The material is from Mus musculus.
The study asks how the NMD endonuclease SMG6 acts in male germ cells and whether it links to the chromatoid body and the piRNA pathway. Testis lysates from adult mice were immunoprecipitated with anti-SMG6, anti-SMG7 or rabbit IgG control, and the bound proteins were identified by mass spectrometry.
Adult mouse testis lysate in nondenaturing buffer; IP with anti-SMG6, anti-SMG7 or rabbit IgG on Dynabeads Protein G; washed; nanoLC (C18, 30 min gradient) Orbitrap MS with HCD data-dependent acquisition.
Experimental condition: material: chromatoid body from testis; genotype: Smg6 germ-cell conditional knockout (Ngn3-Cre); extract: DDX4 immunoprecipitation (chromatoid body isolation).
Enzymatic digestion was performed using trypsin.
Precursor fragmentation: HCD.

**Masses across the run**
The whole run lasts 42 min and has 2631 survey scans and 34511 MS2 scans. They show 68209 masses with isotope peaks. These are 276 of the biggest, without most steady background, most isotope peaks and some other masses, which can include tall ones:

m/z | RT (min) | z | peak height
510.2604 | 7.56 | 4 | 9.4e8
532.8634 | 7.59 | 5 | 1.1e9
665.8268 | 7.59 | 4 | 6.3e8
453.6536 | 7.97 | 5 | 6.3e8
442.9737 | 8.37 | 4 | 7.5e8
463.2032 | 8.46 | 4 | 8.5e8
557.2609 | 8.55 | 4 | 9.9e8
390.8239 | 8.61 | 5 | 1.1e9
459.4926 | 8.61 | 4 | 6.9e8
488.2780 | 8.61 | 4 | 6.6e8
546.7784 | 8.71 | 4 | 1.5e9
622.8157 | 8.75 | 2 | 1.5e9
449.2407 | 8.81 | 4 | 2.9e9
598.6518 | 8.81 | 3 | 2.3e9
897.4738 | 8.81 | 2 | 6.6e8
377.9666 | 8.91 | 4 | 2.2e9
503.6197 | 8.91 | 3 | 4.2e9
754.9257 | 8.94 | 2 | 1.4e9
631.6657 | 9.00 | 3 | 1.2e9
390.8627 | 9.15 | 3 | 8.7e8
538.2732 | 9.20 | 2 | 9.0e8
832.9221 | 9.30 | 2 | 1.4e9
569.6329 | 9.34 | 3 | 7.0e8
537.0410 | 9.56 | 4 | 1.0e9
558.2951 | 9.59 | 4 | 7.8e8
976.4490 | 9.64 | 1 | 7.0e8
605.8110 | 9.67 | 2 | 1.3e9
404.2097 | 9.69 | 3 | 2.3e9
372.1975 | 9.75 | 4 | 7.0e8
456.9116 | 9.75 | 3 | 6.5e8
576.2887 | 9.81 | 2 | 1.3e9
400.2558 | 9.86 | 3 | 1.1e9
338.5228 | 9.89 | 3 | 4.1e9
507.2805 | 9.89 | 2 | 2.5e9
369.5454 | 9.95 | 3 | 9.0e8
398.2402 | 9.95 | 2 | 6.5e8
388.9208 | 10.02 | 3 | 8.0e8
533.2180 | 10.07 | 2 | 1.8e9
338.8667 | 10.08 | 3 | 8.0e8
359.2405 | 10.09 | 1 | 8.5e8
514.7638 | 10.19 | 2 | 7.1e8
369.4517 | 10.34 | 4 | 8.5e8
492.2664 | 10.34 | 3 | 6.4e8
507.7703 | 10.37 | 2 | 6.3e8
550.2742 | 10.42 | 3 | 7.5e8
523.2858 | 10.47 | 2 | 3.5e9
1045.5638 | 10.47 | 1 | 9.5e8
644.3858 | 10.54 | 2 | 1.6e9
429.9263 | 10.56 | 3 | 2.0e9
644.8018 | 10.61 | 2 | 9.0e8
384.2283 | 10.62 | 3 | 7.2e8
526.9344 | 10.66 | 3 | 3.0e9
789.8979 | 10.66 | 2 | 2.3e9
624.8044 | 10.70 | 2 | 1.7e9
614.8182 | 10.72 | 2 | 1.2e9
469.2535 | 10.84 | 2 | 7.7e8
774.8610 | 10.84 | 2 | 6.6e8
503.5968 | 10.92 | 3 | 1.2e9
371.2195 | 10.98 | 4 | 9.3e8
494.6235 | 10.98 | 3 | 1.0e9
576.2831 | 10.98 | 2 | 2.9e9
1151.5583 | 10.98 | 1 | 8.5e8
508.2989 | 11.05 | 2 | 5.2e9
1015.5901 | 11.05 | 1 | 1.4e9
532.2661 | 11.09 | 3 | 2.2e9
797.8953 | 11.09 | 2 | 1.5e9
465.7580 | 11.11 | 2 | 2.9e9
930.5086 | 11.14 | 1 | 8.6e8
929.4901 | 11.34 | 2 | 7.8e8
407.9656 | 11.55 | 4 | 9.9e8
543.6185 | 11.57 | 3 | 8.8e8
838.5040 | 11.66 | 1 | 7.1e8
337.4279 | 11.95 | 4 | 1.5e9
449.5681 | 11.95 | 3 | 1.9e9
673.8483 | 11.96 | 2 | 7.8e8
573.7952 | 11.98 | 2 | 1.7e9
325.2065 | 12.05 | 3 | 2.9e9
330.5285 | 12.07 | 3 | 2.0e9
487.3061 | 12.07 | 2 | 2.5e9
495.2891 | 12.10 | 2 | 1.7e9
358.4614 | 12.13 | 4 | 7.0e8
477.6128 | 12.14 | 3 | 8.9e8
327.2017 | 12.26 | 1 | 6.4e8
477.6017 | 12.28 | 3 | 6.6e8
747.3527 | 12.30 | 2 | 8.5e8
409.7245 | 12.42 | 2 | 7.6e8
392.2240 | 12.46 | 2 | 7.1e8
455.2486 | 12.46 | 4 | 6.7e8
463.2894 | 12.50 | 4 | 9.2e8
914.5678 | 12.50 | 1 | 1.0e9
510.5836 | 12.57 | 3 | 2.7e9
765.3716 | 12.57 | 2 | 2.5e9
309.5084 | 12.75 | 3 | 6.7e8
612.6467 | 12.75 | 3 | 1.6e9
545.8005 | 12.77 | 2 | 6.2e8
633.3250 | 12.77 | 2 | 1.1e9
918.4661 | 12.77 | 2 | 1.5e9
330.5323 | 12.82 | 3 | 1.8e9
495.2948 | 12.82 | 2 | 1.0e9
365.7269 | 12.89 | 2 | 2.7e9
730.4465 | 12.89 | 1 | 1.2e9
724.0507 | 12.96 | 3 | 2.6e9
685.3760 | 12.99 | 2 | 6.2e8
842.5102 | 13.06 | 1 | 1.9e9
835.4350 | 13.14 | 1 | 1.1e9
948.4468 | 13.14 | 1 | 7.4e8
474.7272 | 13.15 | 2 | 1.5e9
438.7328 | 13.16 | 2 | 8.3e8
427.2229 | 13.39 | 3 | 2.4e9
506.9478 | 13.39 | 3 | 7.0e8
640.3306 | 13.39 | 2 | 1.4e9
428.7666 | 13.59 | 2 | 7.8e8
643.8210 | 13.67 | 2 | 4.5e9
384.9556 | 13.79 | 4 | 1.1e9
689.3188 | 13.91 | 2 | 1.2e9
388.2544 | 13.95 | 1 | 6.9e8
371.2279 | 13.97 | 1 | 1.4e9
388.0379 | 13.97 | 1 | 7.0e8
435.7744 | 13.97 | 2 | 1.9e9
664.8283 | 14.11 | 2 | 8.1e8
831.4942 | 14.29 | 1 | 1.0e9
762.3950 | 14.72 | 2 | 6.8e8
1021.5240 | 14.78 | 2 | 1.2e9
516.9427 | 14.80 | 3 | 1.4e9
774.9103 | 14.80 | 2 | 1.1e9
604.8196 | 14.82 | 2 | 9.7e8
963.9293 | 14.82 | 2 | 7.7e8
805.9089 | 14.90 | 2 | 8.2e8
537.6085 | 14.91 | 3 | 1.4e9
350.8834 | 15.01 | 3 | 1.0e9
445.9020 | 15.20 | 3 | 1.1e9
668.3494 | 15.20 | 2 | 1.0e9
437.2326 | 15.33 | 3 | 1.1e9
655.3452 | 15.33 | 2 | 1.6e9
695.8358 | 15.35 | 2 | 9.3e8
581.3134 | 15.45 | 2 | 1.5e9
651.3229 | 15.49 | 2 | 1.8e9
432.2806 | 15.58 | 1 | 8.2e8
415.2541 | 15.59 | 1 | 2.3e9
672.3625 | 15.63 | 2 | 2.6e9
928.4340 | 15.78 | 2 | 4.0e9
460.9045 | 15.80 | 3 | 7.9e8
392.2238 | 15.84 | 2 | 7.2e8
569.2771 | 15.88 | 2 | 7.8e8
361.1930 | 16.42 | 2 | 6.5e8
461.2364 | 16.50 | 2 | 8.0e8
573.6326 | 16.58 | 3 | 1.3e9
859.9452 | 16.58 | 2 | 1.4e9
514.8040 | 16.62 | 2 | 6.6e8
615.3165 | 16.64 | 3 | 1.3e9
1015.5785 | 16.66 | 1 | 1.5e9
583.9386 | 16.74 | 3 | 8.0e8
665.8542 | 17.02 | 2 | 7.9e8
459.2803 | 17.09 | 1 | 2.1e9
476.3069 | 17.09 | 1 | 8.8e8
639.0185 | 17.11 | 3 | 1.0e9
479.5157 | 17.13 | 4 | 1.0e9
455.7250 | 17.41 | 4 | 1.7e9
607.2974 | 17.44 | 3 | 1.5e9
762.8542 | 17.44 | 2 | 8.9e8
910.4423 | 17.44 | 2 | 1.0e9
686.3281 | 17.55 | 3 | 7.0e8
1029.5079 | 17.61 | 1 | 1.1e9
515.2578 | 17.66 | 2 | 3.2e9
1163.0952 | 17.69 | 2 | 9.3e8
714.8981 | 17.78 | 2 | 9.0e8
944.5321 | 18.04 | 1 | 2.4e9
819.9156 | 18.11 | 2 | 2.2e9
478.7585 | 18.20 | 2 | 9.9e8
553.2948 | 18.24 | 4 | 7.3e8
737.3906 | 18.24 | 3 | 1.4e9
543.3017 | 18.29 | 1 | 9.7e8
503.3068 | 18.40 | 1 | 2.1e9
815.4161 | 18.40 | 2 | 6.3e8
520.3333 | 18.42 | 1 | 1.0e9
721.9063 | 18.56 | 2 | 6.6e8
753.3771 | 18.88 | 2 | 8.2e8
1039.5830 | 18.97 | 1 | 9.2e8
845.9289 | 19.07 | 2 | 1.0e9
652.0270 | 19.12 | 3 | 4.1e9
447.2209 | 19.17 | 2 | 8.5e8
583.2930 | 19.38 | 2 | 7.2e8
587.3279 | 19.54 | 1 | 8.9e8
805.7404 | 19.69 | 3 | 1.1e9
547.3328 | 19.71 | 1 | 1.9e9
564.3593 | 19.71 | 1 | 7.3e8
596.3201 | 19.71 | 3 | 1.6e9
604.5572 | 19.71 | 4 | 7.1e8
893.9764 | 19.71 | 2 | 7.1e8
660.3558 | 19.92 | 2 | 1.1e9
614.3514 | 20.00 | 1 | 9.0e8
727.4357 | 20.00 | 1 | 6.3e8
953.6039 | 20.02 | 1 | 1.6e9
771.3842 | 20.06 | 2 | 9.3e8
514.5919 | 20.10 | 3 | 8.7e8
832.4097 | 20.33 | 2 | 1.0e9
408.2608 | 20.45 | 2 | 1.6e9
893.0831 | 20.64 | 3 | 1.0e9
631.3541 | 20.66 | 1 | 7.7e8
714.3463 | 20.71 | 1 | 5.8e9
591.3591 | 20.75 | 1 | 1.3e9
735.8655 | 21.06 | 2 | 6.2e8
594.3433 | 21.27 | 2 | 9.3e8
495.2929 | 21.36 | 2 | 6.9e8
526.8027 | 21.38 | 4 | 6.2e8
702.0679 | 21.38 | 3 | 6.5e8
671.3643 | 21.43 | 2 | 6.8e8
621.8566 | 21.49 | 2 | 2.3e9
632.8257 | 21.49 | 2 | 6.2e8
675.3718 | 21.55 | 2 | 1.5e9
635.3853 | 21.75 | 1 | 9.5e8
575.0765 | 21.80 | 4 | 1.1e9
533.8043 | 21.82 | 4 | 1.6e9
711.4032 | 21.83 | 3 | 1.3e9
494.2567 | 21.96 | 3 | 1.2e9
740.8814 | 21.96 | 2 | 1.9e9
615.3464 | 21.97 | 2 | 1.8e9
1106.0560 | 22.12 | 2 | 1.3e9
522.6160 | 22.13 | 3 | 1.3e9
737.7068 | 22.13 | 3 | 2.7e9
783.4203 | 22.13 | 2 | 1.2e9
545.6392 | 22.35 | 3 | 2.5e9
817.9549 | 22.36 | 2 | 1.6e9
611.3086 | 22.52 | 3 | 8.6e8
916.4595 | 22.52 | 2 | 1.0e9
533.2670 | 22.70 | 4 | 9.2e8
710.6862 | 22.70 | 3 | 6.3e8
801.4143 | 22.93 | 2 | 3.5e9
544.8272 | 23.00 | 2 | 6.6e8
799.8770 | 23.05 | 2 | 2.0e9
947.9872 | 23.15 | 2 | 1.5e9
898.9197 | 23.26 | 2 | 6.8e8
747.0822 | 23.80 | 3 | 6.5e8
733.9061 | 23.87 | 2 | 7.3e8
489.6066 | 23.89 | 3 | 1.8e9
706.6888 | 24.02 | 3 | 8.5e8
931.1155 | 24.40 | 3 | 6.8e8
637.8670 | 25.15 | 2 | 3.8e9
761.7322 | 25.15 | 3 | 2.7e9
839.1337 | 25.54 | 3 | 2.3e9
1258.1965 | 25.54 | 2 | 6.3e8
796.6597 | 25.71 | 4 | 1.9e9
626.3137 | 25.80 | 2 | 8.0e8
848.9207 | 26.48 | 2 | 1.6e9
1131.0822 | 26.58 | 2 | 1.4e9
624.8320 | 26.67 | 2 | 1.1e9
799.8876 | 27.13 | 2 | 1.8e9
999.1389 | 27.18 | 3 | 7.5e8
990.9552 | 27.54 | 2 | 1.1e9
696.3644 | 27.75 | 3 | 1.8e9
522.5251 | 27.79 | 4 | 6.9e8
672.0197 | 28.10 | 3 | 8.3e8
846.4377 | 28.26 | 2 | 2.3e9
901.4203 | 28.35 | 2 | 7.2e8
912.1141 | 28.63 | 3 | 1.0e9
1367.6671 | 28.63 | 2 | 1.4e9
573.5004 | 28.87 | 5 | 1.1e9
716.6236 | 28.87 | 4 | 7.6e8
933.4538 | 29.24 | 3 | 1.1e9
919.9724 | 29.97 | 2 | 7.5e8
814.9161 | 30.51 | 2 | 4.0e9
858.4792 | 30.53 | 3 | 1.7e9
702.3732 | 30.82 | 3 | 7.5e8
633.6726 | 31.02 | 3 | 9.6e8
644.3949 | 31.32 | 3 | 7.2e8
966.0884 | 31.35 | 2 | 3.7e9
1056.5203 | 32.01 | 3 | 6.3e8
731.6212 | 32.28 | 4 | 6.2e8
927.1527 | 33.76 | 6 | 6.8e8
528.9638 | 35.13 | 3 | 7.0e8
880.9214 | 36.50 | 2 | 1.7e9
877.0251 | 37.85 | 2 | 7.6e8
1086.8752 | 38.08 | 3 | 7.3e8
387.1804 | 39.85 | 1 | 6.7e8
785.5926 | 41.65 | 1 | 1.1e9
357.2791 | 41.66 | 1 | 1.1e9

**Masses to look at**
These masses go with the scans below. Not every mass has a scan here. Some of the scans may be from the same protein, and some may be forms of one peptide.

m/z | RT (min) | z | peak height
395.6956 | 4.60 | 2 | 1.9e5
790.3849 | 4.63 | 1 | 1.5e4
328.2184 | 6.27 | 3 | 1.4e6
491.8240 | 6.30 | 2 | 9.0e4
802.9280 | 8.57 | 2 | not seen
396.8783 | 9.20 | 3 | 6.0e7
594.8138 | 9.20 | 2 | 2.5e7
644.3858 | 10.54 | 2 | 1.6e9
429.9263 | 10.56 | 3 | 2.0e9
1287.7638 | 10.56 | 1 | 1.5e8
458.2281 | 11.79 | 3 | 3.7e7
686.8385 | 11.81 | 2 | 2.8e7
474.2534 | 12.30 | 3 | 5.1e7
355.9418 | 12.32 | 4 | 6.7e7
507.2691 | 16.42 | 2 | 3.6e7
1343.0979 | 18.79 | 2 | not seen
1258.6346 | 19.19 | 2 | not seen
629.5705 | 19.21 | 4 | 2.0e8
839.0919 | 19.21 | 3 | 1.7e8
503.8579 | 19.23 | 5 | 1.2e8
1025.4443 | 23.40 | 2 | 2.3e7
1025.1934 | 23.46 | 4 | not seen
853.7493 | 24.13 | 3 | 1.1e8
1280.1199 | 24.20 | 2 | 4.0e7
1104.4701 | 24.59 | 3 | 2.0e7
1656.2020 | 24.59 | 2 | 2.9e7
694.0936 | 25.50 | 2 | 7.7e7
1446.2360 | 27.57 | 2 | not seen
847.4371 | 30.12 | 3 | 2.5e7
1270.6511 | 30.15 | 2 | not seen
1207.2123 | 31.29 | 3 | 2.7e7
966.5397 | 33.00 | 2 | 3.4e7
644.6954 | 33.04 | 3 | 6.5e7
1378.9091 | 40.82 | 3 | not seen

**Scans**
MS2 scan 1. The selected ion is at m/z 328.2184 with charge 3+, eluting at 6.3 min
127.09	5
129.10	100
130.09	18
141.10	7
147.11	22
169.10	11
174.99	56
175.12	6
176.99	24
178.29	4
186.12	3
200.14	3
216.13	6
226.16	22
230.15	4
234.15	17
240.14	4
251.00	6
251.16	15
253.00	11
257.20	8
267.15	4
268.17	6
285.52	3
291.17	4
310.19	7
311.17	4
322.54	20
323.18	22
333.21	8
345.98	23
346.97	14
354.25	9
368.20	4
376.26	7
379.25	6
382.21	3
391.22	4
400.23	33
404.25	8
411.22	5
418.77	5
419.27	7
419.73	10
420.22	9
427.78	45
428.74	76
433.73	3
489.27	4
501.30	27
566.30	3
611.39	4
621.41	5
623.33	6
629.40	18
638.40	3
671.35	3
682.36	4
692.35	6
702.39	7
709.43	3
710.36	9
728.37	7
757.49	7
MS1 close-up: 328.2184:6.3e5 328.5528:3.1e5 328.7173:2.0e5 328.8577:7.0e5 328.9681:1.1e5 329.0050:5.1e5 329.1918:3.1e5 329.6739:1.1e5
Best candidate: KPKKPAVSK (firm, 99%)
Protein: Histone H1.1 (H1-1, P43275)
Peaks accounted for: 129.10 y1-H2O; 130.09 y1-NH3; 147.11 y1; 216.13 y2-H2O; 226.16 b2; 234.15 y2; 251.16 y5^2; 268.17 int(PAV); 285.52 y8^3; 322.54 p-NH3^3; 333.21 y3; 354.25 b3; 379.25 y7^2; 404.25 y4; 418.77 b8^2; 419.27 y8-NH3^2; 427.78 y8^2; 501.30 y5; 611.39 y6-H2O; 621.41 int(PKKPAV); 629.40 y6; 757.49 y7

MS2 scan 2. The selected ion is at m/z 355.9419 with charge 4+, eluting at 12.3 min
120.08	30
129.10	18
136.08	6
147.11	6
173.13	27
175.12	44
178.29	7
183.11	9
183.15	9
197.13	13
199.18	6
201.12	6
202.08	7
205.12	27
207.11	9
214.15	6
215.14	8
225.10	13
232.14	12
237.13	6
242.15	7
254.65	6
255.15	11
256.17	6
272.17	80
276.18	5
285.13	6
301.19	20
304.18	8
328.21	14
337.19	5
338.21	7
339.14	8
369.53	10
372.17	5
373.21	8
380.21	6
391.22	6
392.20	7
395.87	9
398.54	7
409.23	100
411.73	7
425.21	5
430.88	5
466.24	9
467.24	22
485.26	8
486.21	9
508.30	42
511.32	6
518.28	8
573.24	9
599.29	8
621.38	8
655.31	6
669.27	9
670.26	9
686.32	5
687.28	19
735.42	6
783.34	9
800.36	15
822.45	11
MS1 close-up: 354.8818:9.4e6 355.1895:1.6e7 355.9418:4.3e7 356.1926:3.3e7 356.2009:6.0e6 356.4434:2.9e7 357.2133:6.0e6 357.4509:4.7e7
Best candidate: LNSHFSNLVHPR (firm, 99%)
Protein: ATP-dependent RNA helicase DDX25 (Ddx25, Q9QY15)
Peaks accounted for: 120.08 immonium F; 175.12 y1; 202.08 int(NS); 205.12 y3^2; 225.10 int(SH); 237.13 int(VH); 254.65 y4^2; 255.15 y2-NH3; 272.17 y2; 285.13 int(HF); 339.14 int(NSH); 369.53 y9^3; 372.17 int(SHF); 391.22 y3-H2O; 392.20 y3-NH3; 398.54 y10^3; 409.23 y3; 411.73 y7^2; 485.26 y8^2; 486.21 int(NSHF); 508.30 y4; 599.29 b5; 621.38 y5; 686.32 b6; 735.42 y6; 783.34 b7-NH3; 800.36 b7; 822.45 y7

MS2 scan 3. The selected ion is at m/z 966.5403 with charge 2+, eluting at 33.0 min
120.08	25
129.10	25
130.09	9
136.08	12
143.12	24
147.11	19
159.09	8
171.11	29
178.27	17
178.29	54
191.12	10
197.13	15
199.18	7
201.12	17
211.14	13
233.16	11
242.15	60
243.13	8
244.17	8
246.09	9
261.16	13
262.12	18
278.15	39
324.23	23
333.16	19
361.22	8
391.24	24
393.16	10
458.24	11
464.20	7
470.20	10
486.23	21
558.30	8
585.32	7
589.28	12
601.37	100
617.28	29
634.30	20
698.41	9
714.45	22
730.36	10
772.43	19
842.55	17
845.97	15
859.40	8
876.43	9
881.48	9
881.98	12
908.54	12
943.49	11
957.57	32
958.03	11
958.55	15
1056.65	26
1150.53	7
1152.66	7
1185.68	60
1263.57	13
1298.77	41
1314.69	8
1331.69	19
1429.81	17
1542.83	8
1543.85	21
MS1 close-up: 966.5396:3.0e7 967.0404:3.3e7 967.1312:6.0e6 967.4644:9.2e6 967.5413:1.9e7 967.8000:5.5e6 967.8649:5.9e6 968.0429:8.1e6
Best candidate: GLAFNMIEVDKLPLLMK (firm, 99%)
Protein: ATP-dependent RNA helicase DDX25 (Ddx25, Q9QY15)
Peaks accounted for: 120.08 immonium F; 129.10 y1-H2O; 130.09 y1-NH3; 143.12 a2; 147.11 y1; 171.11 b2; 211.14 int(LP); 242.15 b3; 243.13 int(IE); 246.09 int(NM); 262.12 int(FN); 278.15 y2; 324.23 int(LPL); 333.16 int(AFN); 391.24 y3; 393.16 int(FNM); 464.20 int(AFNM); 486.23 b5-NH3; 601.37 y5; 617.28 b6-NH3; 634.30 b6; 714.45 y6; 730.36 b7-NH3; 772.43 y13^2; 842.55 y7; 845.97 y14^2; 859.40 b8-NH3; 876.43 b8; 881.48 y15^2; 881.98 y15^2 isotope; 957.57 y8; 958.03 p-NH3^2; 1056.65 y9; 1185.68 y10; 1298.77 y11; 1314.69 b12-NH3; 1331.69 b12; 1429.81 y12; 1543.85 y13

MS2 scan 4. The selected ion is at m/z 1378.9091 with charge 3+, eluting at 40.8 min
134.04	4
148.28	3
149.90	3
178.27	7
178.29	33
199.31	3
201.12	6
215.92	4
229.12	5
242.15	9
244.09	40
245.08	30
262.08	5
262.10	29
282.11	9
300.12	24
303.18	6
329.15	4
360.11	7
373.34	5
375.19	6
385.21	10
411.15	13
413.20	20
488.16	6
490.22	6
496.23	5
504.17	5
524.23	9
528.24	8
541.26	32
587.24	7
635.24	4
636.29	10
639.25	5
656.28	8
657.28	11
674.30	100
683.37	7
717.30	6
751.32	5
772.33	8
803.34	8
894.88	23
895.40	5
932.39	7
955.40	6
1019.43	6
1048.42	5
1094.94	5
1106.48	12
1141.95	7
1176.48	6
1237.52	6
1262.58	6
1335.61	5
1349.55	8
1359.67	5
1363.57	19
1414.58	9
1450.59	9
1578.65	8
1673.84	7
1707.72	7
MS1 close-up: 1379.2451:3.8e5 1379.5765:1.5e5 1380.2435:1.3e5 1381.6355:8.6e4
Best candidate: GADEDVDTFRQESQENSYDIDQGNLNFDEEPSDLQD (good, 90%)
Protein: Radial spoke head 1 homolog (Rsph1, Q8VIG3)
Peaks accounted for: 134.04 y1; 201.12 int(DI-CO); 229.12 int(DI); 242.15 int(LQ); 244.09 b3; 245.08 y2-NH3; 262.10 y2; 282.11 int(PSD-H2O); 300.12 int(PSD); 375.19 y3; 413.20 int(PSDL); 488.16 b5; 490.22 y4; 541.26 int(PSDLQ); 587.24 b6; 656.28 y6-H2O; 657.28 y6-NH3; 674.30 y6; 717.30 b13-NH3^2; 803.34 y7; 932.39 y8; 1106.48 b10; 1141.95 b20-NH3^2; 1176.48 y10-H2O; 1363.57 b12; 1450.59 b13; 1578.65 b14; 1707.72 b15

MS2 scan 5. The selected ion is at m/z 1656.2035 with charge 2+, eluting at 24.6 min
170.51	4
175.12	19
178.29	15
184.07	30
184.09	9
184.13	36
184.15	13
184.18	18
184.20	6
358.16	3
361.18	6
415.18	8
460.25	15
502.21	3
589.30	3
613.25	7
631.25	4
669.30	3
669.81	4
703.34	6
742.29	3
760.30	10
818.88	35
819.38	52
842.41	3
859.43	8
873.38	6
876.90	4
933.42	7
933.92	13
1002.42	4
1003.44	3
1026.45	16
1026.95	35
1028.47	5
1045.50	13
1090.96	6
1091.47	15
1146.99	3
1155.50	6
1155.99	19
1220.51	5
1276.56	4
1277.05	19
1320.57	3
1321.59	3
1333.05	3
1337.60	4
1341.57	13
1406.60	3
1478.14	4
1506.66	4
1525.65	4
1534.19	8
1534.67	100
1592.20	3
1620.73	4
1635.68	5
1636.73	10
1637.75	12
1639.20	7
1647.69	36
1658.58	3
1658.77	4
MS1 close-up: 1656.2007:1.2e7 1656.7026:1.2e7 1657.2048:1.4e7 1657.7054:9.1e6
Best candidate: (ac)-SDLGSEELEEEGENDLGEYEGERNEVGER (firm, 99%)
Protein: Radial spoke head 1 homolog (Rsph1, Q8VIG3)
Peaks accounted for: 175.12 y1; 358.16 b3; 361.18 y3; 415.18 b4; 460.25 y4; 502.21 b5; 589.30 y5; 613.25 b6-H2O; 631.25 b6; 703.34 y6; 742.29 b7-H2O; 760.30 b7; 818.88 y14^2; 819.38 y14^2 isotope; 842.41 y7-NH3; 859.43 y7; 873.38 b8; 933.42 y16^2; 933.92 y16^2 isotope; 1002.42 b9; 1026.45 y18^2; 1026.95 y18^2 isotope; 1028.47 y9-NH3; 1045.50 y9; 1090.96 y19^2; 1146.99 y20-NH3^2; 1155.50 y20^2; 1276.56 y22^2; 1320.57 y11-NH3; 1321.59 y11-NH3 isotope; 1337.60 y11; 1506.66 y13-NH3; 1525.65 y27-NH3^2; 1636.73 y14; 1637.75 y14 isotope; 1647.69 p-NH3^2

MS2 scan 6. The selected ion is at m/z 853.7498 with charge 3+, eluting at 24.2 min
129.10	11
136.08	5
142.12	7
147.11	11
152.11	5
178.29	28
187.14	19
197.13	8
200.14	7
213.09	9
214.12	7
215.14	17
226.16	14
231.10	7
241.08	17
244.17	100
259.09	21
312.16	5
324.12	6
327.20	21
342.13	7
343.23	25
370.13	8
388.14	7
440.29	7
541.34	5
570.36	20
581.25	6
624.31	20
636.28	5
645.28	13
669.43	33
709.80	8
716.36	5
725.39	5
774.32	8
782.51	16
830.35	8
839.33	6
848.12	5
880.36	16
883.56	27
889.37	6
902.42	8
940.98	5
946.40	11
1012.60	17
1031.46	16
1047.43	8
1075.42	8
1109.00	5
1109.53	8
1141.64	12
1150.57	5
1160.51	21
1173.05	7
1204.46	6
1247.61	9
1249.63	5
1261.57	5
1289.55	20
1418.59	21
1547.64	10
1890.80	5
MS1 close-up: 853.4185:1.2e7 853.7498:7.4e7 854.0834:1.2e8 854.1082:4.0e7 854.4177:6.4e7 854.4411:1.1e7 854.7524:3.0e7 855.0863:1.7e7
Best candidate: LTDTERGEEEEEEETLVNIVPK (firm, 99%)
Protein: Radial spoke head 1 homolog (Rsph1, Q8VIG3)
Peaks accounted for: 129.10 y1-H2O; 147.11 y1; 187.14 a2; 197.13 b2-H2O; 213.09 int(TE-H2O); 214.12 int(VN); 215.14 b2; 226.16 y2-H2O; 231.10 int(TE); 241.08 int(EE-H2O); 244.17 y2; 259.09 int(EE); 312.16 b3-H2O; 327.20 int(LVN); 343.23 y3; 370.13 int(EEE-H2O); 388.14 int(EEE); 440.29 int(LVNI); 570.36 y5; 636.28 b11-H2O^2; 645.28 b11^2; 669.43 y6; 709.80 b12^2; 716.36 b6; 774.32 b13^2; 782.51 y7; 880.36 b15-H2O^2; 883.56 y8; 889.37 b15^2; 902.42 b8; 1012.60 y9; 1031.46 b9; 1109.00 b19^2; 1141.64 y10; 1160.51 b10; 1173.05 y20^2; 1289.55 b11; 1418.59 b12; 1547.64 b13; 1890.80 b16

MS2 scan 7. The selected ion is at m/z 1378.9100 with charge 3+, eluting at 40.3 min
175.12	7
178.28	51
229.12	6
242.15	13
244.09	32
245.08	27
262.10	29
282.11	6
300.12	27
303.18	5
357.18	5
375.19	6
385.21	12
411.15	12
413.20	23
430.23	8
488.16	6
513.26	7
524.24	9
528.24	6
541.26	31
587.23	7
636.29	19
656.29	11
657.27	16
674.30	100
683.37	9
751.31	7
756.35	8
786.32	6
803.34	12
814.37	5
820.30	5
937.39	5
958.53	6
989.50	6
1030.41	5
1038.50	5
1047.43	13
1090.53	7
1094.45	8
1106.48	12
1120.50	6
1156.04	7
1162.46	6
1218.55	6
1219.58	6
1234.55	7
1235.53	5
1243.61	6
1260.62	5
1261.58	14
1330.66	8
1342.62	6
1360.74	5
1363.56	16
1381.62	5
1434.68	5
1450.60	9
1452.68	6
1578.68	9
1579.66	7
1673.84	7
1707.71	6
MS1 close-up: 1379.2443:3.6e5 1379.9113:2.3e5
Same precursor as scan 4. Recurring here: that scan's b12, b13, b14, b15, y2, y3, y6 and y7.
Best candidate: GADEDVDTFRQESQENSYDIDQGNLNFDEEPSDLQD (good, 90%)
Protein: Radial spoke head 1 homolog (Rsph1, Q8VIG3)
Peaks accounted for: 229.12 int(DI); 242.15 int(LQ); 244.09 b3; 245.08 y2-NH3; 262.10 y2; 282.11 int(PSD-H2O); 300.12 int(PSD); 357.18 y3-H2O; 375.19 y3; 413.20 int(PSDL); 488.16 b5; 541.26 int(PSDLQ); 587.23 b6; 656.29 y6-H2O; 657.27 y6-NH3; 674.30 y6; 786.32 y7-NH3; 803.34 y7; 1047.43 y9; 1106.48 b10; 1234.55 b11; 1363.56 b12; 1450.60 b13; 1578.68 b14; 1707.71 b15

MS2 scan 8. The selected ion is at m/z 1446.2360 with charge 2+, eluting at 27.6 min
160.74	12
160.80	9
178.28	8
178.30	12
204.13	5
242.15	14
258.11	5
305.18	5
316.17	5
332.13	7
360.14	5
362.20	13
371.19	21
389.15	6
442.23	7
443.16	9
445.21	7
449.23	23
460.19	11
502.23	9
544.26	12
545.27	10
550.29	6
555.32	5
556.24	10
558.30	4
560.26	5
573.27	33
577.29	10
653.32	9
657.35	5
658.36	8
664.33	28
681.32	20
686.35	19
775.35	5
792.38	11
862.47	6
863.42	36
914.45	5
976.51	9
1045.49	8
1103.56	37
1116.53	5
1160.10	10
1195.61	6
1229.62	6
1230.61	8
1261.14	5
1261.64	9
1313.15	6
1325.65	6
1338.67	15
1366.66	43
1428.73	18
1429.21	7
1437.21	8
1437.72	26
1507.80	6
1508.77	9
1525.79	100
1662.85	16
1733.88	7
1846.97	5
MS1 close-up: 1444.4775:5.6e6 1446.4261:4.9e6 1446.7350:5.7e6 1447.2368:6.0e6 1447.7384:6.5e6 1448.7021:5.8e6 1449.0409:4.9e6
Best candidate: IQEMALPMMLAHPPQNLIAQSQSGTGK (firm, 99%)
Protein: ATP-dependent RNA helicase DDX25 (Ddx25, Q9QY15)
Peaks accounted for: 204.13 y2; 242.15 b2; 258.11 int(QE); 305.18 y3; 316.17 int(MAL); 332.13 int(EMA); 360.14 int(PMM); 362.20 y4; 371.19 b3; 389.15 int(QEM); 445.21 int(EMAL); 449.23 y5; 460.19 int(QEMA); 502.23 b4; 544.26 int(PMMLA); 545.27 a5; 556.24 b5-NH3; 560.26 y6-NH3; 573.27 b5; 577.29 y6; 657.35 y13-H2O^2; 658.36 a6; 664.33 y7; 681.32 int(PMMLAH); 686.35 b6; 775.35 y8-NH3; 792.38 y8; 863.42 y9; 914.45 b8; 976.51 y10; 1045.49 b9; 1103.56 y21^2; 1160.10 y22^2; 1195.61 y23^2; 1229.62 b11; 1230.61 b11 isotope; 1261.14 y24^2; 1261.64 y24^2 isotope; 1325.65 y25^2; 1338.67 a12; 1366.66 b12; 1437.21 p-H2O^2; 1437.72 p-NH3^2; 1507.80 y15-H2O; 1508.77 y15-NH3; 1525.79 y15; 1662.85 y16; 1733.88 y17; 1846.97 y18

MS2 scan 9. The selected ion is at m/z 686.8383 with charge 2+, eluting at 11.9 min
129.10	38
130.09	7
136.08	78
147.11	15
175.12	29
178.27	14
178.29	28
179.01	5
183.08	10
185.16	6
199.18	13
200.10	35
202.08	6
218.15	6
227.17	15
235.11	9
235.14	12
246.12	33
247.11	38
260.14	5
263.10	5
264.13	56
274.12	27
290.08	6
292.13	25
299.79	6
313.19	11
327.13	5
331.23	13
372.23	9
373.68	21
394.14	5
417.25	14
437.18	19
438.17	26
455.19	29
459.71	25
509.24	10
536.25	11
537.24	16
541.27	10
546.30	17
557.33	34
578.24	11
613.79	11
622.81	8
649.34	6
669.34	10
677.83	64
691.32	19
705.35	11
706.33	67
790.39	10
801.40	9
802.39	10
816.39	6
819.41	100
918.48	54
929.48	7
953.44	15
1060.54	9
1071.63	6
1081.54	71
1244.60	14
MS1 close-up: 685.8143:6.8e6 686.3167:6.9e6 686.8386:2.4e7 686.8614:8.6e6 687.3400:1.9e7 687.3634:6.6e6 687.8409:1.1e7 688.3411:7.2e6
Best candidate: QYYVLC(cam)ENRK (firm, 99%)
Protein: ATP-dependent RNA helicase DDX25 (Ddx25, Q9QY15)
Peaks accounted for: 129.10 y1-H2O; 130.09 y1-NH3; 136.08 immonium Y; 147.11 y1; 264.13 a2; 274.12 b2-H2O; 290.08 int(C(cam)E); 292.13 b2; 327.13 int(YY); 417.25 y3; 437.18 b3-H2O; 438.17 b3-NH3; 455.19 b3; 536.25 b4-H2O; 537.24 b4-NH3; 541.27 y8^2; 546.30 y4; 613.79 b9^2; 622.81 y9^2; 649.34 b5-H2O; 677.83 p-H2O^2; 706.33 y5; 801.40 y6-H2O; 802.39 y6-NH3; 819.41 y6; 918.48 y7; 1081.54 y8; 1244.60 y9

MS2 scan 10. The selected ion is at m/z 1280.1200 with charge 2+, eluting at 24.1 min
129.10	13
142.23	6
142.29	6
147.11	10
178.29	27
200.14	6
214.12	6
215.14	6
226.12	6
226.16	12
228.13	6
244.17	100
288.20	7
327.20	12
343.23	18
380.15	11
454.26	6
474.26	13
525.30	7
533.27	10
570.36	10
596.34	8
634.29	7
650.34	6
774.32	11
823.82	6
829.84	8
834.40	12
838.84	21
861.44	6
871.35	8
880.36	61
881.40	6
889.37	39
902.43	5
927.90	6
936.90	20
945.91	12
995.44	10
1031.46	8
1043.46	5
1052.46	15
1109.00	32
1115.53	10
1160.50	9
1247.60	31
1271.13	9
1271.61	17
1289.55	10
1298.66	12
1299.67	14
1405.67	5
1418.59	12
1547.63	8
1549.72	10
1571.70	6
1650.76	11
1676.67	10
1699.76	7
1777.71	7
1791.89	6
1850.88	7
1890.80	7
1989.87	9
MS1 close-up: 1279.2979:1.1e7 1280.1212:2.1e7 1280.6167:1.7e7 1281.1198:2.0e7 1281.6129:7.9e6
Same neutral mass as scan 6, at another charge and at about the same time. Shared peaks include that scan's b13^2, b15^2, b16, b19^2, y1, y2, y3 and y5.
Best candidate: LTDTERGEEEEEEETLVNIVPK (firm, 99%)
Protein: Radial spoke head 1 homolog (Rsph1, Q8VIG3)
Peaks accounted for: 129.10 y1-H2O; 147.11 y1; 200.14 int(NI-CO); 214.12 int(VN); 215.14 b2; 226.16 y2-H2O; 228.13 int(NI); 244.17 y2; 327.20 int(LVN); 343.23 y3; 570.36 y5; 774.32 b13^2; 829.84 b14-H2O^2; 838.84 b14^2; 880.36 b15-H2O^2; 889.37 b15^2; 902.43 b8; 936.90 b16-H2O^2; 945.91 b16^2; 995.44 b17^2; 1031.46 b9; 1043.46 b18-H2O^2; 1052.46 b18^2; 1109.00 b19^2; 1115.53 y19^2; 1160.50 b10; 1271.61 p-NH3^2; 1289.55 b11; 1418.59 b12; 1547.63 b13; 1676.67 b14; 1777.71 b15; 1890.80 b16; 1989.87 b17

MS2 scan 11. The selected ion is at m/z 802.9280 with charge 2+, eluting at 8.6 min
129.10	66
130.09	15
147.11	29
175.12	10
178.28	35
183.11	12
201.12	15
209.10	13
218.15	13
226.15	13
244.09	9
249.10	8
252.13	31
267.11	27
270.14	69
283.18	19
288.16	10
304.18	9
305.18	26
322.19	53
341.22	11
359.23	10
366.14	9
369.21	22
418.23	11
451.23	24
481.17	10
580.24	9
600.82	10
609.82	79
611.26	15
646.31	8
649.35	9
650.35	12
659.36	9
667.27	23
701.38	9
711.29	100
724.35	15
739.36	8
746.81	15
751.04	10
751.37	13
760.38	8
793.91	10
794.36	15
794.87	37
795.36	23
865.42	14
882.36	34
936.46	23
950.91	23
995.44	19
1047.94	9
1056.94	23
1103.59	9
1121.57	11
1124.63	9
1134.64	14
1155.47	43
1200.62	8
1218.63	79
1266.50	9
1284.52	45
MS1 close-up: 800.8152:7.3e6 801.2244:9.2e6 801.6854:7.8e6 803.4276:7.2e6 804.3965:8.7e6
Best candidate: VTSVPGKATDTATAGTK (firm, 99%)
Protein: Zinc finger CCCH domain-containing protein 18 (Zc3h18, Q0P678)
Peaks accounted for: 129.10 y1-H2O; 130.09 y1-NH3; 147.11 y1; 183.11 b2-H2O; 201.12 b2; 270.14 b3-H2O; 283.18 int(PGK); 288.16 b3; 305.18 y3; 369.21 b4-H2O; 600.82 y13-H2O^2; 609.82 y13^2; 649.35 y7; 650.35 y14-H2O^2; 659.36 y14^2; 793.91 p-H2O^2; 865.42 y9; 936.46 y10; 1121.57 y12; 1200.62 y13-H2O; 1218.63 y13

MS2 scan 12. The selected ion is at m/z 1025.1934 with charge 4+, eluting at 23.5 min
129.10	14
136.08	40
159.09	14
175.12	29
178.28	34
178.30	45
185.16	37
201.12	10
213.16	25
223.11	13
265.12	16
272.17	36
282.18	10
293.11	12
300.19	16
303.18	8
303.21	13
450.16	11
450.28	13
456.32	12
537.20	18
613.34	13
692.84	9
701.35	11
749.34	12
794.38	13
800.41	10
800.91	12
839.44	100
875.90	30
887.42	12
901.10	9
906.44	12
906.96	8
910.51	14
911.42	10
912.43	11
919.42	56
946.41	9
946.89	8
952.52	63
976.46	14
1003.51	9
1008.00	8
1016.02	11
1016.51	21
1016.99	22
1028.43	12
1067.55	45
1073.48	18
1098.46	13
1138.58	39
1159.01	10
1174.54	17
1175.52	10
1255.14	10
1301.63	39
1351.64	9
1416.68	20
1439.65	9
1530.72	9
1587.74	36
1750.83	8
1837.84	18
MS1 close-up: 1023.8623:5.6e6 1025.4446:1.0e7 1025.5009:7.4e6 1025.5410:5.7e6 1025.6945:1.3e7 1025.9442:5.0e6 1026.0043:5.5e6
Best candidate: YEGEWADDQRHGQGVYYYVNNDTYTGEWFNHQR (good, 90%)
Protein: Radial spoke head 1 homolog (Rsph1, Q8VIG3)
Peaks accounted for: 136.08 immonium Y; 159.09 immonium W; 175.12 y1; 265.12 a2; 293.11 b2; 303.18 y2; 701.35 y5; 887.42 y6; 946.41 b16^2; 1073.48 y8; 1159.01 b19^2; 1174.54 y9
Likely also present: VISYGNDYADLPEYFKR (2+, m/z 1025.50): 213.16 b2; 300.19 b3; 303.21 y2; 450.28 y3; 613.34 y4; 749.34 b7; 839.44 y6; 952.52 y7; 1067.55 y8; 1138.58 y9; 1416.68 y11; 1530.72 y12; 1587.74 y13; 1837.84 y15

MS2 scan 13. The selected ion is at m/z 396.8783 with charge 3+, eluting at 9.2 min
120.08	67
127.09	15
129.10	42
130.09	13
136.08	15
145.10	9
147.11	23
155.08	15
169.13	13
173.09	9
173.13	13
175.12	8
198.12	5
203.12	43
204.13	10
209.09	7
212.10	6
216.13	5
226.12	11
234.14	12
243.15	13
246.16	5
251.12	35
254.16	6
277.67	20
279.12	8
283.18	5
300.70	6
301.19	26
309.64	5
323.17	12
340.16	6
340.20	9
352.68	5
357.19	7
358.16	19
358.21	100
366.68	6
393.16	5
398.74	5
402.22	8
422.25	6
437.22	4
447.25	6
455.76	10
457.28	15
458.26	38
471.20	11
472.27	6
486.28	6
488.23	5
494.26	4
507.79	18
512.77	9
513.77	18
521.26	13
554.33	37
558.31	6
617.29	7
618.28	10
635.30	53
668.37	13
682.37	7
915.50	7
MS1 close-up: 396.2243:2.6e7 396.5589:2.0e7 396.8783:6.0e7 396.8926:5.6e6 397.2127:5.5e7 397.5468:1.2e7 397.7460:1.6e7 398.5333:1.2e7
Best candidate: FMNKNPVGPGK (firm, 99%)
Protein: Radial spoke head 1 homolog (Rsph1, Q8VIG3)
Peaks accounted for: 120.08 immonium F; 127.09 int(GP-CO); 129.10 y1-H2O; 130.09 y1-NH3; 147.11 y1; 155.08 int(GP); 204.13 y2; 212.10 int(NP); 243.15 int(NK); 251.12 a2; 277.67 y6^2; 279.12 b2; 283.18 y3-H2O; 301.19 y3; 309.64 b5-NH3^2; 340.20 y4-H2O; 357.19 int(NKN); 358.16 b6-NH3^2; 358.21 y4; 366.68 b6^2; 393.16 b3; 398.74 y8^2; 447.25 y9-NH3^2; 455.76 y9^2; 457.28 y5; 488.23 int(MNKN); 512.77 y10-NH3^2; 554.33 y6; 617.29 b5-H2O; 618.28 b5-NH3; 635.30 b5; 668.37 y7

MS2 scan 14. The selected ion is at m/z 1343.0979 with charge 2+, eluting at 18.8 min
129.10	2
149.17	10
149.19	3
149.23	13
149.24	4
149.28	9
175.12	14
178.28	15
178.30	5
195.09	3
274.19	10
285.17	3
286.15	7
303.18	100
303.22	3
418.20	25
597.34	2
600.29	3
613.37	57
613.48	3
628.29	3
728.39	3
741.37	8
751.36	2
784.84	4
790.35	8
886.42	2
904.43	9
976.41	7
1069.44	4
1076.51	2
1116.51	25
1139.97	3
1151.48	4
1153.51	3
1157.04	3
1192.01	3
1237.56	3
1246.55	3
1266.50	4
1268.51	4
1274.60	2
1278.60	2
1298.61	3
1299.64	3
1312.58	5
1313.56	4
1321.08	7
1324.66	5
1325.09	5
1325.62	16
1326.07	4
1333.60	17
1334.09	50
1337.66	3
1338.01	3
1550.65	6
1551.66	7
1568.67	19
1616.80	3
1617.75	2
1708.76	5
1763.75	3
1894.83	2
Best candidate: HGQGTFIYPDGSRYEGEWADDQR picked at isotope +1 (firm, 99%)
Protein: Radial spoke head 1 homolog (Rsph1, Q8VIG3)
Peaks accounted for: 175.12 y1; 195.09 b2; 285.17 y2-H2O; 286.15 y2-NH3; 303.18 y2; 418.20 y3; 600.29 a6; 628.29 b6; 741.37 b7; 784.84 y13^2; 790.35 y6; 886.42 b8-H2O; 904.43 b8; 976.41 y8; 1116.51 b10; 1268.51 y10; 1550.65 y13-H2O; 1551.66 y13-H2O isotope; 1568.67 y13; 1708.76 b15; 1894.83 b17

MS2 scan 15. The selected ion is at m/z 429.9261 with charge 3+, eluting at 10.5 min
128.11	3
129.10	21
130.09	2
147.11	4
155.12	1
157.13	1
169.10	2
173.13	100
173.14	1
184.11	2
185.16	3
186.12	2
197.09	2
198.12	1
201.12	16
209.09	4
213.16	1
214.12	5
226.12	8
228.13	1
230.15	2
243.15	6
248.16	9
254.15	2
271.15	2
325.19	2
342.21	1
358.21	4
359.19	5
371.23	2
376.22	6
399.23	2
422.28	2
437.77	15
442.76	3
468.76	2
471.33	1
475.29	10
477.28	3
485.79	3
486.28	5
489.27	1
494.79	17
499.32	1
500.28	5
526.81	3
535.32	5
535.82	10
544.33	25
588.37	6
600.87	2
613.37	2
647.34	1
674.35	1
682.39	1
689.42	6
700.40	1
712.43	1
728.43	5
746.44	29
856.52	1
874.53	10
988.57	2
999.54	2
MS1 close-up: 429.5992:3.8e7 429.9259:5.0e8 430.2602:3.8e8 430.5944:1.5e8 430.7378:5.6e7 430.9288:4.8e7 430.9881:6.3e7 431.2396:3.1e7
Best candidate: SLVNKGTLVQTK (firm, 99%)
Protein: Histone H1.1 (H1-1, P43275)
Peaks accounted for: 129.10 y1-H2O; 130.09 y1-NH3; 147.11 y1; 173.13 a2; 185.16 int(LV-CO); 186.12 int(KG); 201.12 b2; 213.16 int(LV); 214.12 int(VN); 228.13 int(VQ); 230.15 y2-H2O; 243.15 int(NK); 248.16 y2; 342.21 int(VNK); 358.21 y3-H2O; 359.19 y3-NH3; 371.23 int(GTLV); 376.22 y3; 399.23 int(VNKG); 437.77 y8^2; 475.29 y4; 485.79 y9-H2O^2; 486.28 y9-NH3^2; 494.79 y9^2; 535.32 y10-H2O^2; 535.82 y10-NH3^2; 544.33 y10^2; 588.37 y5; 600.87 y11^2; 682.39 b7-H2O; 689.42 y6; 700.40 b7; 728.43 y7-H2O; 746.44 y7; 856.52 y8-H2O; 874.53 y8; 988.57 y9

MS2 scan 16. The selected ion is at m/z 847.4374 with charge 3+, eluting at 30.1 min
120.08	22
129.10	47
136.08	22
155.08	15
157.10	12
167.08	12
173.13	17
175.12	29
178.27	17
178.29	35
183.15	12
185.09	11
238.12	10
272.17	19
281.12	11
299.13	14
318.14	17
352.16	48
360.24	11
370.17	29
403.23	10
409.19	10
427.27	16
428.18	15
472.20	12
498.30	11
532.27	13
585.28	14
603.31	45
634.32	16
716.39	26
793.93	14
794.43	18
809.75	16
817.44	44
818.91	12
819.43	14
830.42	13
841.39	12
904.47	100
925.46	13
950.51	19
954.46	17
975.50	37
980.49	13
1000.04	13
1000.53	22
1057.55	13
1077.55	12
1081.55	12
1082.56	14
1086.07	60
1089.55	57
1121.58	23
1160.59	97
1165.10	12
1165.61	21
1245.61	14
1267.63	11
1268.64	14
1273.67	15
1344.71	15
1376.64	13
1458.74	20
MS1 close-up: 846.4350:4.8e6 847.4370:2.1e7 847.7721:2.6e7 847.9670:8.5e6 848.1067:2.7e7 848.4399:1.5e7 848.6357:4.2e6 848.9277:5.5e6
Best candidate: GGPSAGDVEAIKNAIANASTLAEVER (firm, 99%)
Protein: U2 small nuclear ribonucleoprotein A' (Snrpa1, P57784)
Peaks accounted for: 155.08 int(GP); 157.10 int(PS-CO); 167.08 int(PS-H2O); 175.12 y1; 185.09 int(PS); 281.12 b4-H2O; 299.13 b4; 352.16 b5-H2O; 370.17 b5; 403.23 y3; 409.19 b6-H2O; 427.27 int(AIKN); 428.18 int(PSAGD); 532.27 y4; 603.31 y5; 634.32 b14^2; 716.39 y6; 793.93 y15^2; 794.43 y15^2 isotope; 817.44 y7; 818.91 b18^2; 904.47 y8; 950.51 y18^2; 954.46 b11; 975.50 y9; 1000.04 y19^2; 1000.53 y19^2 isotope; 1057.55 y20^2; 1077.55 y21-NH3^2; 1082.56 b12; 1086.07 y21^2; 1089.55 y10; 1121.58 y22^2; 1160.59 y11; 1165.10 y23^2; 1267.63 b14; 1268.64 b14 isotope; 1273.67 y12; 1344.71 y13; 1458.74 y14

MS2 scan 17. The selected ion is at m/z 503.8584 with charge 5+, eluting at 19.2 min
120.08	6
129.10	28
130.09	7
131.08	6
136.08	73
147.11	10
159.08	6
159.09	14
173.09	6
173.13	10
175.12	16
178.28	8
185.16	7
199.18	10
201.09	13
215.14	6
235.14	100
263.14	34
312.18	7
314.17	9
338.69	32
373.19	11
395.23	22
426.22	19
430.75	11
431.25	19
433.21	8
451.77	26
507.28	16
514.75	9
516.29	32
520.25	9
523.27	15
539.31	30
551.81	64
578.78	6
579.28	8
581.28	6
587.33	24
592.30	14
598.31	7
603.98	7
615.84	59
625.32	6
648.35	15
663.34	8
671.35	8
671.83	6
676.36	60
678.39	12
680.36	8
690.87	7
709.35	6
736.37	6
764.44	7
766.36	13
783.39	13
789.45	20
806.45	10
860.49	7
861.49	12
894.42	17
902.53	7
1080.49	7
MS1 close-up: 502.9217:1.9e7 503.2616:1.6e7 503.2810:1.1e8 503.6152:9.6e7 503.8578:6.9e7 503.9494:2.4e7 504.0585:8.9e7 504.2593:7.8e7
Best candidate: YVGTWVHGQQEGAAELIHLNHR (firm, 99%)
Protein: Radial spoke head 1 homolog (Rsph1, Q8VIG3)
Peaks accounted for: 131.08 int(GT-CO); 136.08 immonium Y; 159.08 int(GT); 159.09 immonium W; 173.09 int(AE-CO); 175.12 y1; 201.09 int(AE); 235.14 a2; 263.14 b2; 312.18 y2; 314.17 int(AEL); 338.69 y5^2; 395.23 y6^2; 426.22 y3; 451.77 y7^2; 507.28 y8-H2O^2; 514.75 b9^2; 516.29 y8^2; 539.31 y4; 551.81 y9^2; 578.78 b10^2; 579.28 b10^2 isotope; 587.33 y10^2; 603.98 y16^3; 615.84 y11^2; 671.35 y12-H2O^2; 676.36 y5; 680.36 y12^2; 789.45 y6; 902.53 y7
Likely also present: TRDFKPGDLIFAK (3+, m/z 503.28): 147.11 y1; 373.19 b3; 520.25 b4; 648.35 b5; 860.49 y8

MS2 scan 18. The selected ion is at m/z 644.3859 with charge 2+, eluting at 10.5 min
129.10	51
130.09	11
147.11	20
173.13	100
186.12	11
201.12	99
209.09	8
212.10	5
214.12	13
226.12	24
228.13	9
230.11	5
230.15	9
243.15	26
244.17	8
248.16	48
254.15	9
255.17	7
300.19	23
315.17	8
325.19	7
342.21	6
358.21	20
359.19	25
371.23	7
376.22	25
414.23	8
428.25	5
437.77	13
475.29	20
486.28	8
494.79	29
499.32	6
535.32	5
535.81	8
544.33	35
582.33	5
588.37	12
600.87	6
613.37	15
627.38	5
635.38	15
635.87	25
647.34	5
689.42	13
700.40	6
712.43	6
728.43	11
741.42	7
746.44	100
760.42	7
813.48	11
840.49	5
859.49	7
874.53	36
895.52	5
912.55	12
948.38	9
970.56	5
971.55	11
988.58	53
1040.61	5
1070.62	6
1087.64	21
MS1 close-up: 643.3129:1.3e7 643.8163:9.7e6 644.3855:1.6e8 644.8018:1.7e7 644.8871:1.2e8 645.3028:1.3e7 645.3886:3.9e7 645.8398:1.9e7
The same neutral mass as scan 15, in a different charge state and at about the same time. Shared peaks include that scan's y6, y7, y8, y8^2, y9, y9^2, y10^2 and y11^2.
Best candidate: SLVNKGTLVQTK (firm, 99%)
Protein: Histone H1.1 (H1-1, P43275)
Peaks accounted for: 129.10 y1-H2O; 130.09 y1-NH3; 147.11 y1; 173.13 a2; 186.12 int(KG); 201.12 b2; 212.10 int(QT-H2O); 214.12 int(VN); 228.13 int(VQ); 230.11 int(QT); 230.15 y2-H2O; 243.15 int(NK); 248.16 y2; 300.19 b3; 342.21 int(VNK); 358.21 y3-H2O; 359.19 y3-NH3; 371.23 int(GTLV); 376.22 y3; 414.23 b4; 437.77 y8^2; 475.29 y4; 486.28 y9-NH3^2; 494.79 y9^2; 535.32 y10-H2O^2; 535.81 y10-NH3^2; 544.33 y10^2; 582.33 b6-NH3; 588.37 y5; 600.87 y11^2; 635.38 p-H2O^2; 635.87 p-NH3^2; 689.42 y6; 700.40 b7; 728.43 y7-H2O; 746.44 y7; 813.48 b8; 874.53 y8; 895.52 b9-NH3; 912.55 b9; 970.56 y9-H2O; 971.55 y9-NH3; 988.58 y9; 1040.61 b10; 1070.62 y10-NH3; 1087.64 y10

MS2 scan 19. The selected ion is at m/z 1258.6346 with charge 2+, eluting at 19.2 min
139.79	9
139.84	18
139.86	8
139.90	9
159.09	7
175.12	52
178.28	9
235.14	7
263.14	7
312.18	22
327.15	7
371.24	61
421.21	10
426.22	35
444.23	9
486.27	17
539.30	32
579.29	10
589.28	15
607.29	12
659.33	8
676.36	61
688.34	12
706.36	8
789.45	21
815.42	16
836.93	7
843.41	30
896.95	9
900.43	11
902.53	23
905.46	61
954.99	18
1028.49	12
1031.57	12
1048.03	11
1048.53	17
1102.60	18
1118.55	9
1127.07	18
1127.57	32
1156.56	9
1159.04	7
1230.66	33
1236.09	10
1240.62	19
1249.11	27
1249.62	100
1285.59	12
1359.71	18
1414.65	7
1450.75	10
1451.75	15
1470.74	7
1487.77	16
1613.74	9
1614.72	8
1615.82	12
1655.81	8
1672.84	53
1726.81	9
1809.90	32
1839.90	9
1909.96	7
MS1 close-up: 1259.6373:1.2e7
Best candidate: YVGTWVHGQQEGAAELIHLNHR picked at isotope +1 (firm, 99%)
Protein: Radial spoke head 1 homolog (Rsph1, Q8VIG3)
Peaks accounted for: 159.09 immonium W; 175.12 y1; 235.14 a2; 263.14 b2; 312.18 y2; 421.21 b4; 426.22 y3; 444.23 int(VGTW); 539.30 y4; 579.29 a5; 589.28 b5-H2O; 607.29 b5; 659.33 y5-NH3; 676.36 y5; 688.34 b6-H2O; 706.36 b6; 789.45 y6; 815.42 a7; 836.93 y15^2; 843.41 b7; 896.95 y16-NH3^2; 900.43 b8; 902.53 y7; 905.46 y16^2; 954.99 y17^2; 1028.49 b9; 1031.57 y8; 1048.03 y18^2; 1048.53 y18^2 isotope; 1102.60 y9; 1118.55 y20-NH3^2; 1127.07 y20^2; 1127.57 y20^2 isotope; 1156.56 b10; 1230.66 y11; 1249.11 p-H2O^2; 1249.62 p-NH3^2; 1285.59 b11; 1359.71 y12; 1470.74 y13-NH3; 1487.77 y13; 1613.74 b15; 1615.82 y14; 1655.81 y15-NH3; 1672.84 y15; 1726.81 b16; 1809.90 y16; 1839.90 b17

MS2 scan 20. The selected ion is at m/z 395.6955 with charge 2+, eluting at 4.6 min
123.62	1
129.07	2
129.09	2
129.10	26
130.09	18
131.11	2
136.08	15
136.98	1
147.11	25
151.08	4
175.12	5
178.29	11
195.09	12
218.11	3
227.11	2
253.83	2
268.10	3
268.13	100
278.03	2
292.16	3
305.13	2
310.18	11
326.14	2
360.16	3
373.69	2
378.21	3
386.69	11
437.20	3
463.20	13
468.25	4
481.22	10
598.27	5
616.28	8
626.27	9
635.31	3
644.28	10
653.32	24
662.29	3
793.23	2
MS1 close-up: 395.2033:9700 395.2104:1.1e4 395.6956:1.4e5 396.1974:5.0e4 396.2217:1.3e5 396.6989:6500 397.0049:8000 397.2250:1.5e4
Best candidate: HGQGTYK (firm, 99%)
Protein: Radial spoke head 1 homolog (Rsph1, Q8VIG3)
Peaks accounted for: 129.10 y1-H2O; 130.09 y1-NH3; 136.08 immonium Y; 147.11 y1; 195.09 b2; 292.16 y2-H2O; 305.13 b3-H2O; 310.18 y2; 386.69 p-H2O^2; 463.20 b5-H2O; 468.25 y4; 481.22 b5; 616.28 a6; 626.27 b6-H2O; 635.31 y6-H2O; 644.28 b6; 653.32 y6

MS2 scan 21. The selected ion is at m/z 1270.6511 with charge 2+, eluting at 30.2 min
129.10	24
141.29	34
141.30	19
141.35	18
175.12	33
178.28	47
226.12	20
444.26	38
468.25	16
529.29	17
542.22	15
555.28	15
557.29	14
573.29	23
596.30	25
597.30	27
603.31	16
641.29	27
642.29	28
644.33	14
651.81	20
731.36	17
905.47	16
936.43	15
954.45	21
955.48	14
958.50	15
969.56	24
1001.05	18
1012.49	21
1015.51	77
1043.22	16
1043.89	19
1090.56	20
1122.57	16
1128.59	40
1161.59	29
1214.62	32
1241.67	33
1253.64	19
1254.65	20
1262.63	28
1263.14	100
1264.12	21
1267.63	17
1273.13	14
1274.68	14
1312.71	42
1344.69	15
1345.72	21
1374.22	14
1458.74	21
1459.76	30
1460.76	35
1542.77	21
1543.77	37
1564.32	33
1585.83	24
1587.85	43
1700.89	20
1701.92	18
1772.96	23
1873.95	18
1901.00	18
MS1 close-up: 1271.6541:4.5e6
Same neutral mass as scan 16, in a different charge state and at about the same time. Recurring here: that scan's b11, b14, y1, y5, y13 and y14.
Best candidate: GGPSAGDVEAIKNAIANASTLAEVER (good, 90%)
Protein: U2 small nuclear ribonucleoprotein A' (Snrpa1, P57784)
Peaks accounted for: 175.12 y1; 542.22 b7; 603.31 y5; 641.29 b8; 936.43 b11-H2O; 954.45 b11; 958.50 y9-NH3; 1267.63 b14; 1344.69 y13; 1458.74 y14

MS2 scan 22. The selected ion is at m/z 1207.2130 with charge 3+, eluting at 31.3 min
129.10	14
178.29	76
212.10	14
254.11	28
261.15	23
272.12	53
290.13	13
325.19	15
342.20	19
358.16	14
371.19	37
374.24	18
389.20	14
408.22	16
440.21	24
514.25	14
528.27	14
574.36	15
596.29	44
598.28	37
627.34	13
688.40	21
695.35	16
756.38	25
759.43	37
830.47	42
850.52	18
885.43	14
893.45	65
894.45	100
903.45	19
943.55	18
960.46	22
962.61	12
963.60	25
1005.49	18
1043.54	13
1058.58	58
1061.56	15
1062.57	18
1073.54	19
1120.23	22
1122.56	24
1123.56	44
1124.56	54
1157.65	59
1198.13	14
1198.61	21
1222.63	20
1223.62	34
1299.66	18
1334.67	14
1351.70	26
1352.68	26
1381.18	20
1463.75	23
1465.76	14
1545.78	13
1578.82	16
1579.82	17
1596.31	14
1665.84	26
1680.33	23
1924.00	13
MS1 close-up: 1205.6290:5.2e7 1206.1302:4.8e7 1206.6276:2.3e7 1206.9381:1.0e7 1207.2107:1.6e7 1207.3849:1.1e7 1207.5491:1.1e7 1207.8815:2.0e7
Best candidate: STTVPNIDGSLNTEDDDDDEDDVVDLAANSLLNK (good, 90%)
Protein: ATP-dependent RNA helicase DDX25 (Ddx25, Q9QY15)
Peaks accounted for: 129.10 y1-H2O; 261.15 y2; 272.12 b3-H2O; 290.13 b3; 325.19 int(PNI); 371.19 b4-H2O; 374.24 y3; 389.20 b4; 440.21 int(PNID); 574.36 y5; 688.40 y6; 759.43 y7; 830.47 y8; 885.43 b9; 943.55 y9; 1058.58 y10; 1157.65 y11

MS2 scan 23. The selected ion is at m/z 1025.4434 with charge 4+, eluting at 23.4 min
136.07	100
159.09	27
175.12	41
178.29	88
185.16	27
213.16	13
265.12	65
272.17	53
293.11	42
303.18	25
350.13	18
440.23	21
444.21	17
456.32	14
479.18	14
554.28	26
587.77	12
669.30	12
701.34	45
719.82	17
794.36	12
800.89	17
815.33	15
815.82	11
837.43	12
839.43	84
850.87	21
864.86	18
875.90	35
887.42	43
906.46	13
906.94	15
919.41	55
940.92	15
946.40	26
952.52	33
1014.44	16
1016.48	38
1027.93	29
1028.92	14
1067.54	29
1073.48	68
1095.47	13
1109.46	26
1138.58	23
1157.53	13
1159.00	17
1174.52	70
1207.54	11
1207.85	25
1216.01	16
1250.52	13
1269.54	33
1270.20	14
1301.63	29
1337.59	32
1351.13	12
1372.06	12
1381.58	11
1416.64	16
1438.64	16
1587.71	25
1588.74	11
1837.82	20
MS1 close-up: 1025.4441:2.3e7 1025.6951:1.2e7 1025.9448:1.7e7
Best candidate: YEGEWADDQRHGQGVYYYVNNDTYTGEWFNHQR picked at isotope +1 (firm, 98%)
Protein: Radial spoke head 1 homolog (Rsph1, Q8VIG3)
Peaks accounted for: 136.07 immonium Y; 159.09 immonium W; 175.12 y1; 265.12 a2; 293.11 b2; 303.18 y2; 350.13 b3; 440.23 y3; 444.21 y6^2; 479.18 b4; 554.28 y4; 587.77 y9^2; 669.30 y10^2; 701.34 y5; 719.82 y11^2; 815.33 b14^2; 864.86 b15^2; 887.42 y6; 940.92 y15^2; 946.40 b16^2; 1016.48 y7; 1027.93 b17^2; 1073.48 y8; 1095.47 y17-NH3^2; 1109.46 b18^2; 1159.00 b19^2; 1174.52 y9; 1216.01 b20^2; 1337.59 y10; 1372.06 b23-H2O^2; 1438.64 y11

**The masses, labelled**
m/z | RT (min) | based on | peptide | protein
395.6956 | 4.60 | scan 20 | HGQGTYK | Rsph1
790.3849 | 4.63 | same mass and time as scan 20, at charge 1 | HGQGTYK | Rsph1
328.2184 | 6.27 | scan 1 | KPKKPAVSK | H1-1
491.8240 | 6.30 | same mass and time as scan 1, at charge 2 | KPKKPAVSK | H1-1
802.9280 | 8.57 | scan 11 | VTSVPGKATDTATAGTK | Zc3h18
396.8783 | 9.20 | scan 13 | FMNKNPVGPGK | Rsph1
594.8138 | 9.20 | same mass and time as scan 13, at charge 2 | FMNKNPVGPGK | Rsph1
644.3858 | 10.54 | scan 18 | SLVNKGTLVQTK | H1-1
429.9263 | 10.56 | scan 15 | SLVNKGTLVQTK | H1-1
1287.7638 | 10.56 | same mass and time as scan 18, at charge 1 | SLVNKGTLVQTK | H1-1
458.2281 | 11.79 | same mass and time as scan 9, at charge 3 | QYYVLC(cam)ENRK | Ddx25
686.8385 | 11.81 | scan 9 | QYYVLC(cam)ENRK | Ddx25
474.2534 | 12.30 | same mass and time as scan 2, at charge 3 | LNSHFSNLVHPR | Ddx25
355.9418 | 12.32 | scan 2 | LNSHFSNLVHPR | Ddx25
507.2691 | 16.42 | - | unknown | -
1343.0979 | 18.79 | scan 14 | HGQGTFIYPDGSRYEGEWADDQR picked at isotope +1 | Rsph1
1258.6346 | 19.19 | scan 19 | YVGTWVHGQQEGAAELIHLNHR picked at isotope +1 | Rsph1
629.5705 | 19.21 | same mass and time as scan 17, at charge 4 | YVGTWVHGQQEGAAELIHLNHR | Rsph1
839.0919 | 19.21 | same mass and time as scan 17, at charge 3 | YVGTWVHGQQEGAAELIHLNHR | Rsph1
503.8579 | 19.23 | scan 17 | YVGTWVHGQQEGAAELIHLNHR | Rsph1
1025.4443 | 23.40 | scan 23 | YEGEWADDQRHGQGVYYYVNNDTYTGEWFNHQR picked at isotope +1 | Rsph1
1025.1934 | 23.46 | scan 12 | YEGEWADDQRHGQGVYYYVNNDTYTGEWFNHQR | Rsph1
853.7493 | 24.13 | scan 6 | LTDTERGEEEEEEETLVNIVPK | Rsph1
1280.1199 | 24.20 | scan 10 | LTDTERGEEEEEEETLVNIVPK | Rsph1
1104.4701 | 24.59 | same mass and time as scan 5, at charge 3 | (ac)-SDLGSEELEEEGENDLGEYEGERNEVGER | Rsph1
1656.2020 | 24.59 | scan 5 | (ac)-SDLGSEELEEEGENDLGEYEGERNEVGER | Rsph1
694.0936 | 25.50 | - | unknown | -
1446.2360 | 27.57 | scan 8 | IQEMALPMMLAHPPQNLIAQSQSGTGK | Ddx25
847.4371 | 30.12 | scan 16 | GGPSAGDVEAIKNAIANASTLAEVER | Snrpa1
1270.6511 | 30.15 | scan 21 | GGPSAGDVEAIKNAIANASTLAEVER | Snrpa1
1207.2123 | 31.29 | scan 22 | STTVPNIDGSLNTEDDDDDEDDVVDLAANSLLNK | Ddx25
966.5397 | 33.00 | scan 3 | GLAFNMIEVDKLPLLMK | Ddx25
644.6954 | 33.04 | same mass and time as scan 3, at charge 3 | GLAFNMIEVDKLPLLMK | Ddx25
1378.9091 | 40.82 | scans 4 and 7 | GADEDVDTFRQESQENSYDIDQGNLNFDEEPSDLQD | Rsph1

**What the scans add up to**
- Scans 1, 15 and 18: 2 peptides of Histone H1.1 (H1-1, P43275). These scans cover residues 88-99 and 152-160 of its 213 residues.
- Scans 2, 3, 8, 9 and 22: 5 peptides of ATP-dependent RNA helicase DDX25 (Ddx25, Q9QY15). These scans cover residues 18-29, 37-70, 124-150, 315-324 and 443-459 of its 484 residues.
- Scans 4, 5, 6, 7, 10, 12, 13, 14, 17, 19, 20 and 23: 8 peptides of Radial spoke head 1 homolog (Rsph1, Q8VIG3). These scans cover residues 2-30, 54-60, 77-122, 137-158, 163-173, 188-209 and 266-301 of its 301 residues.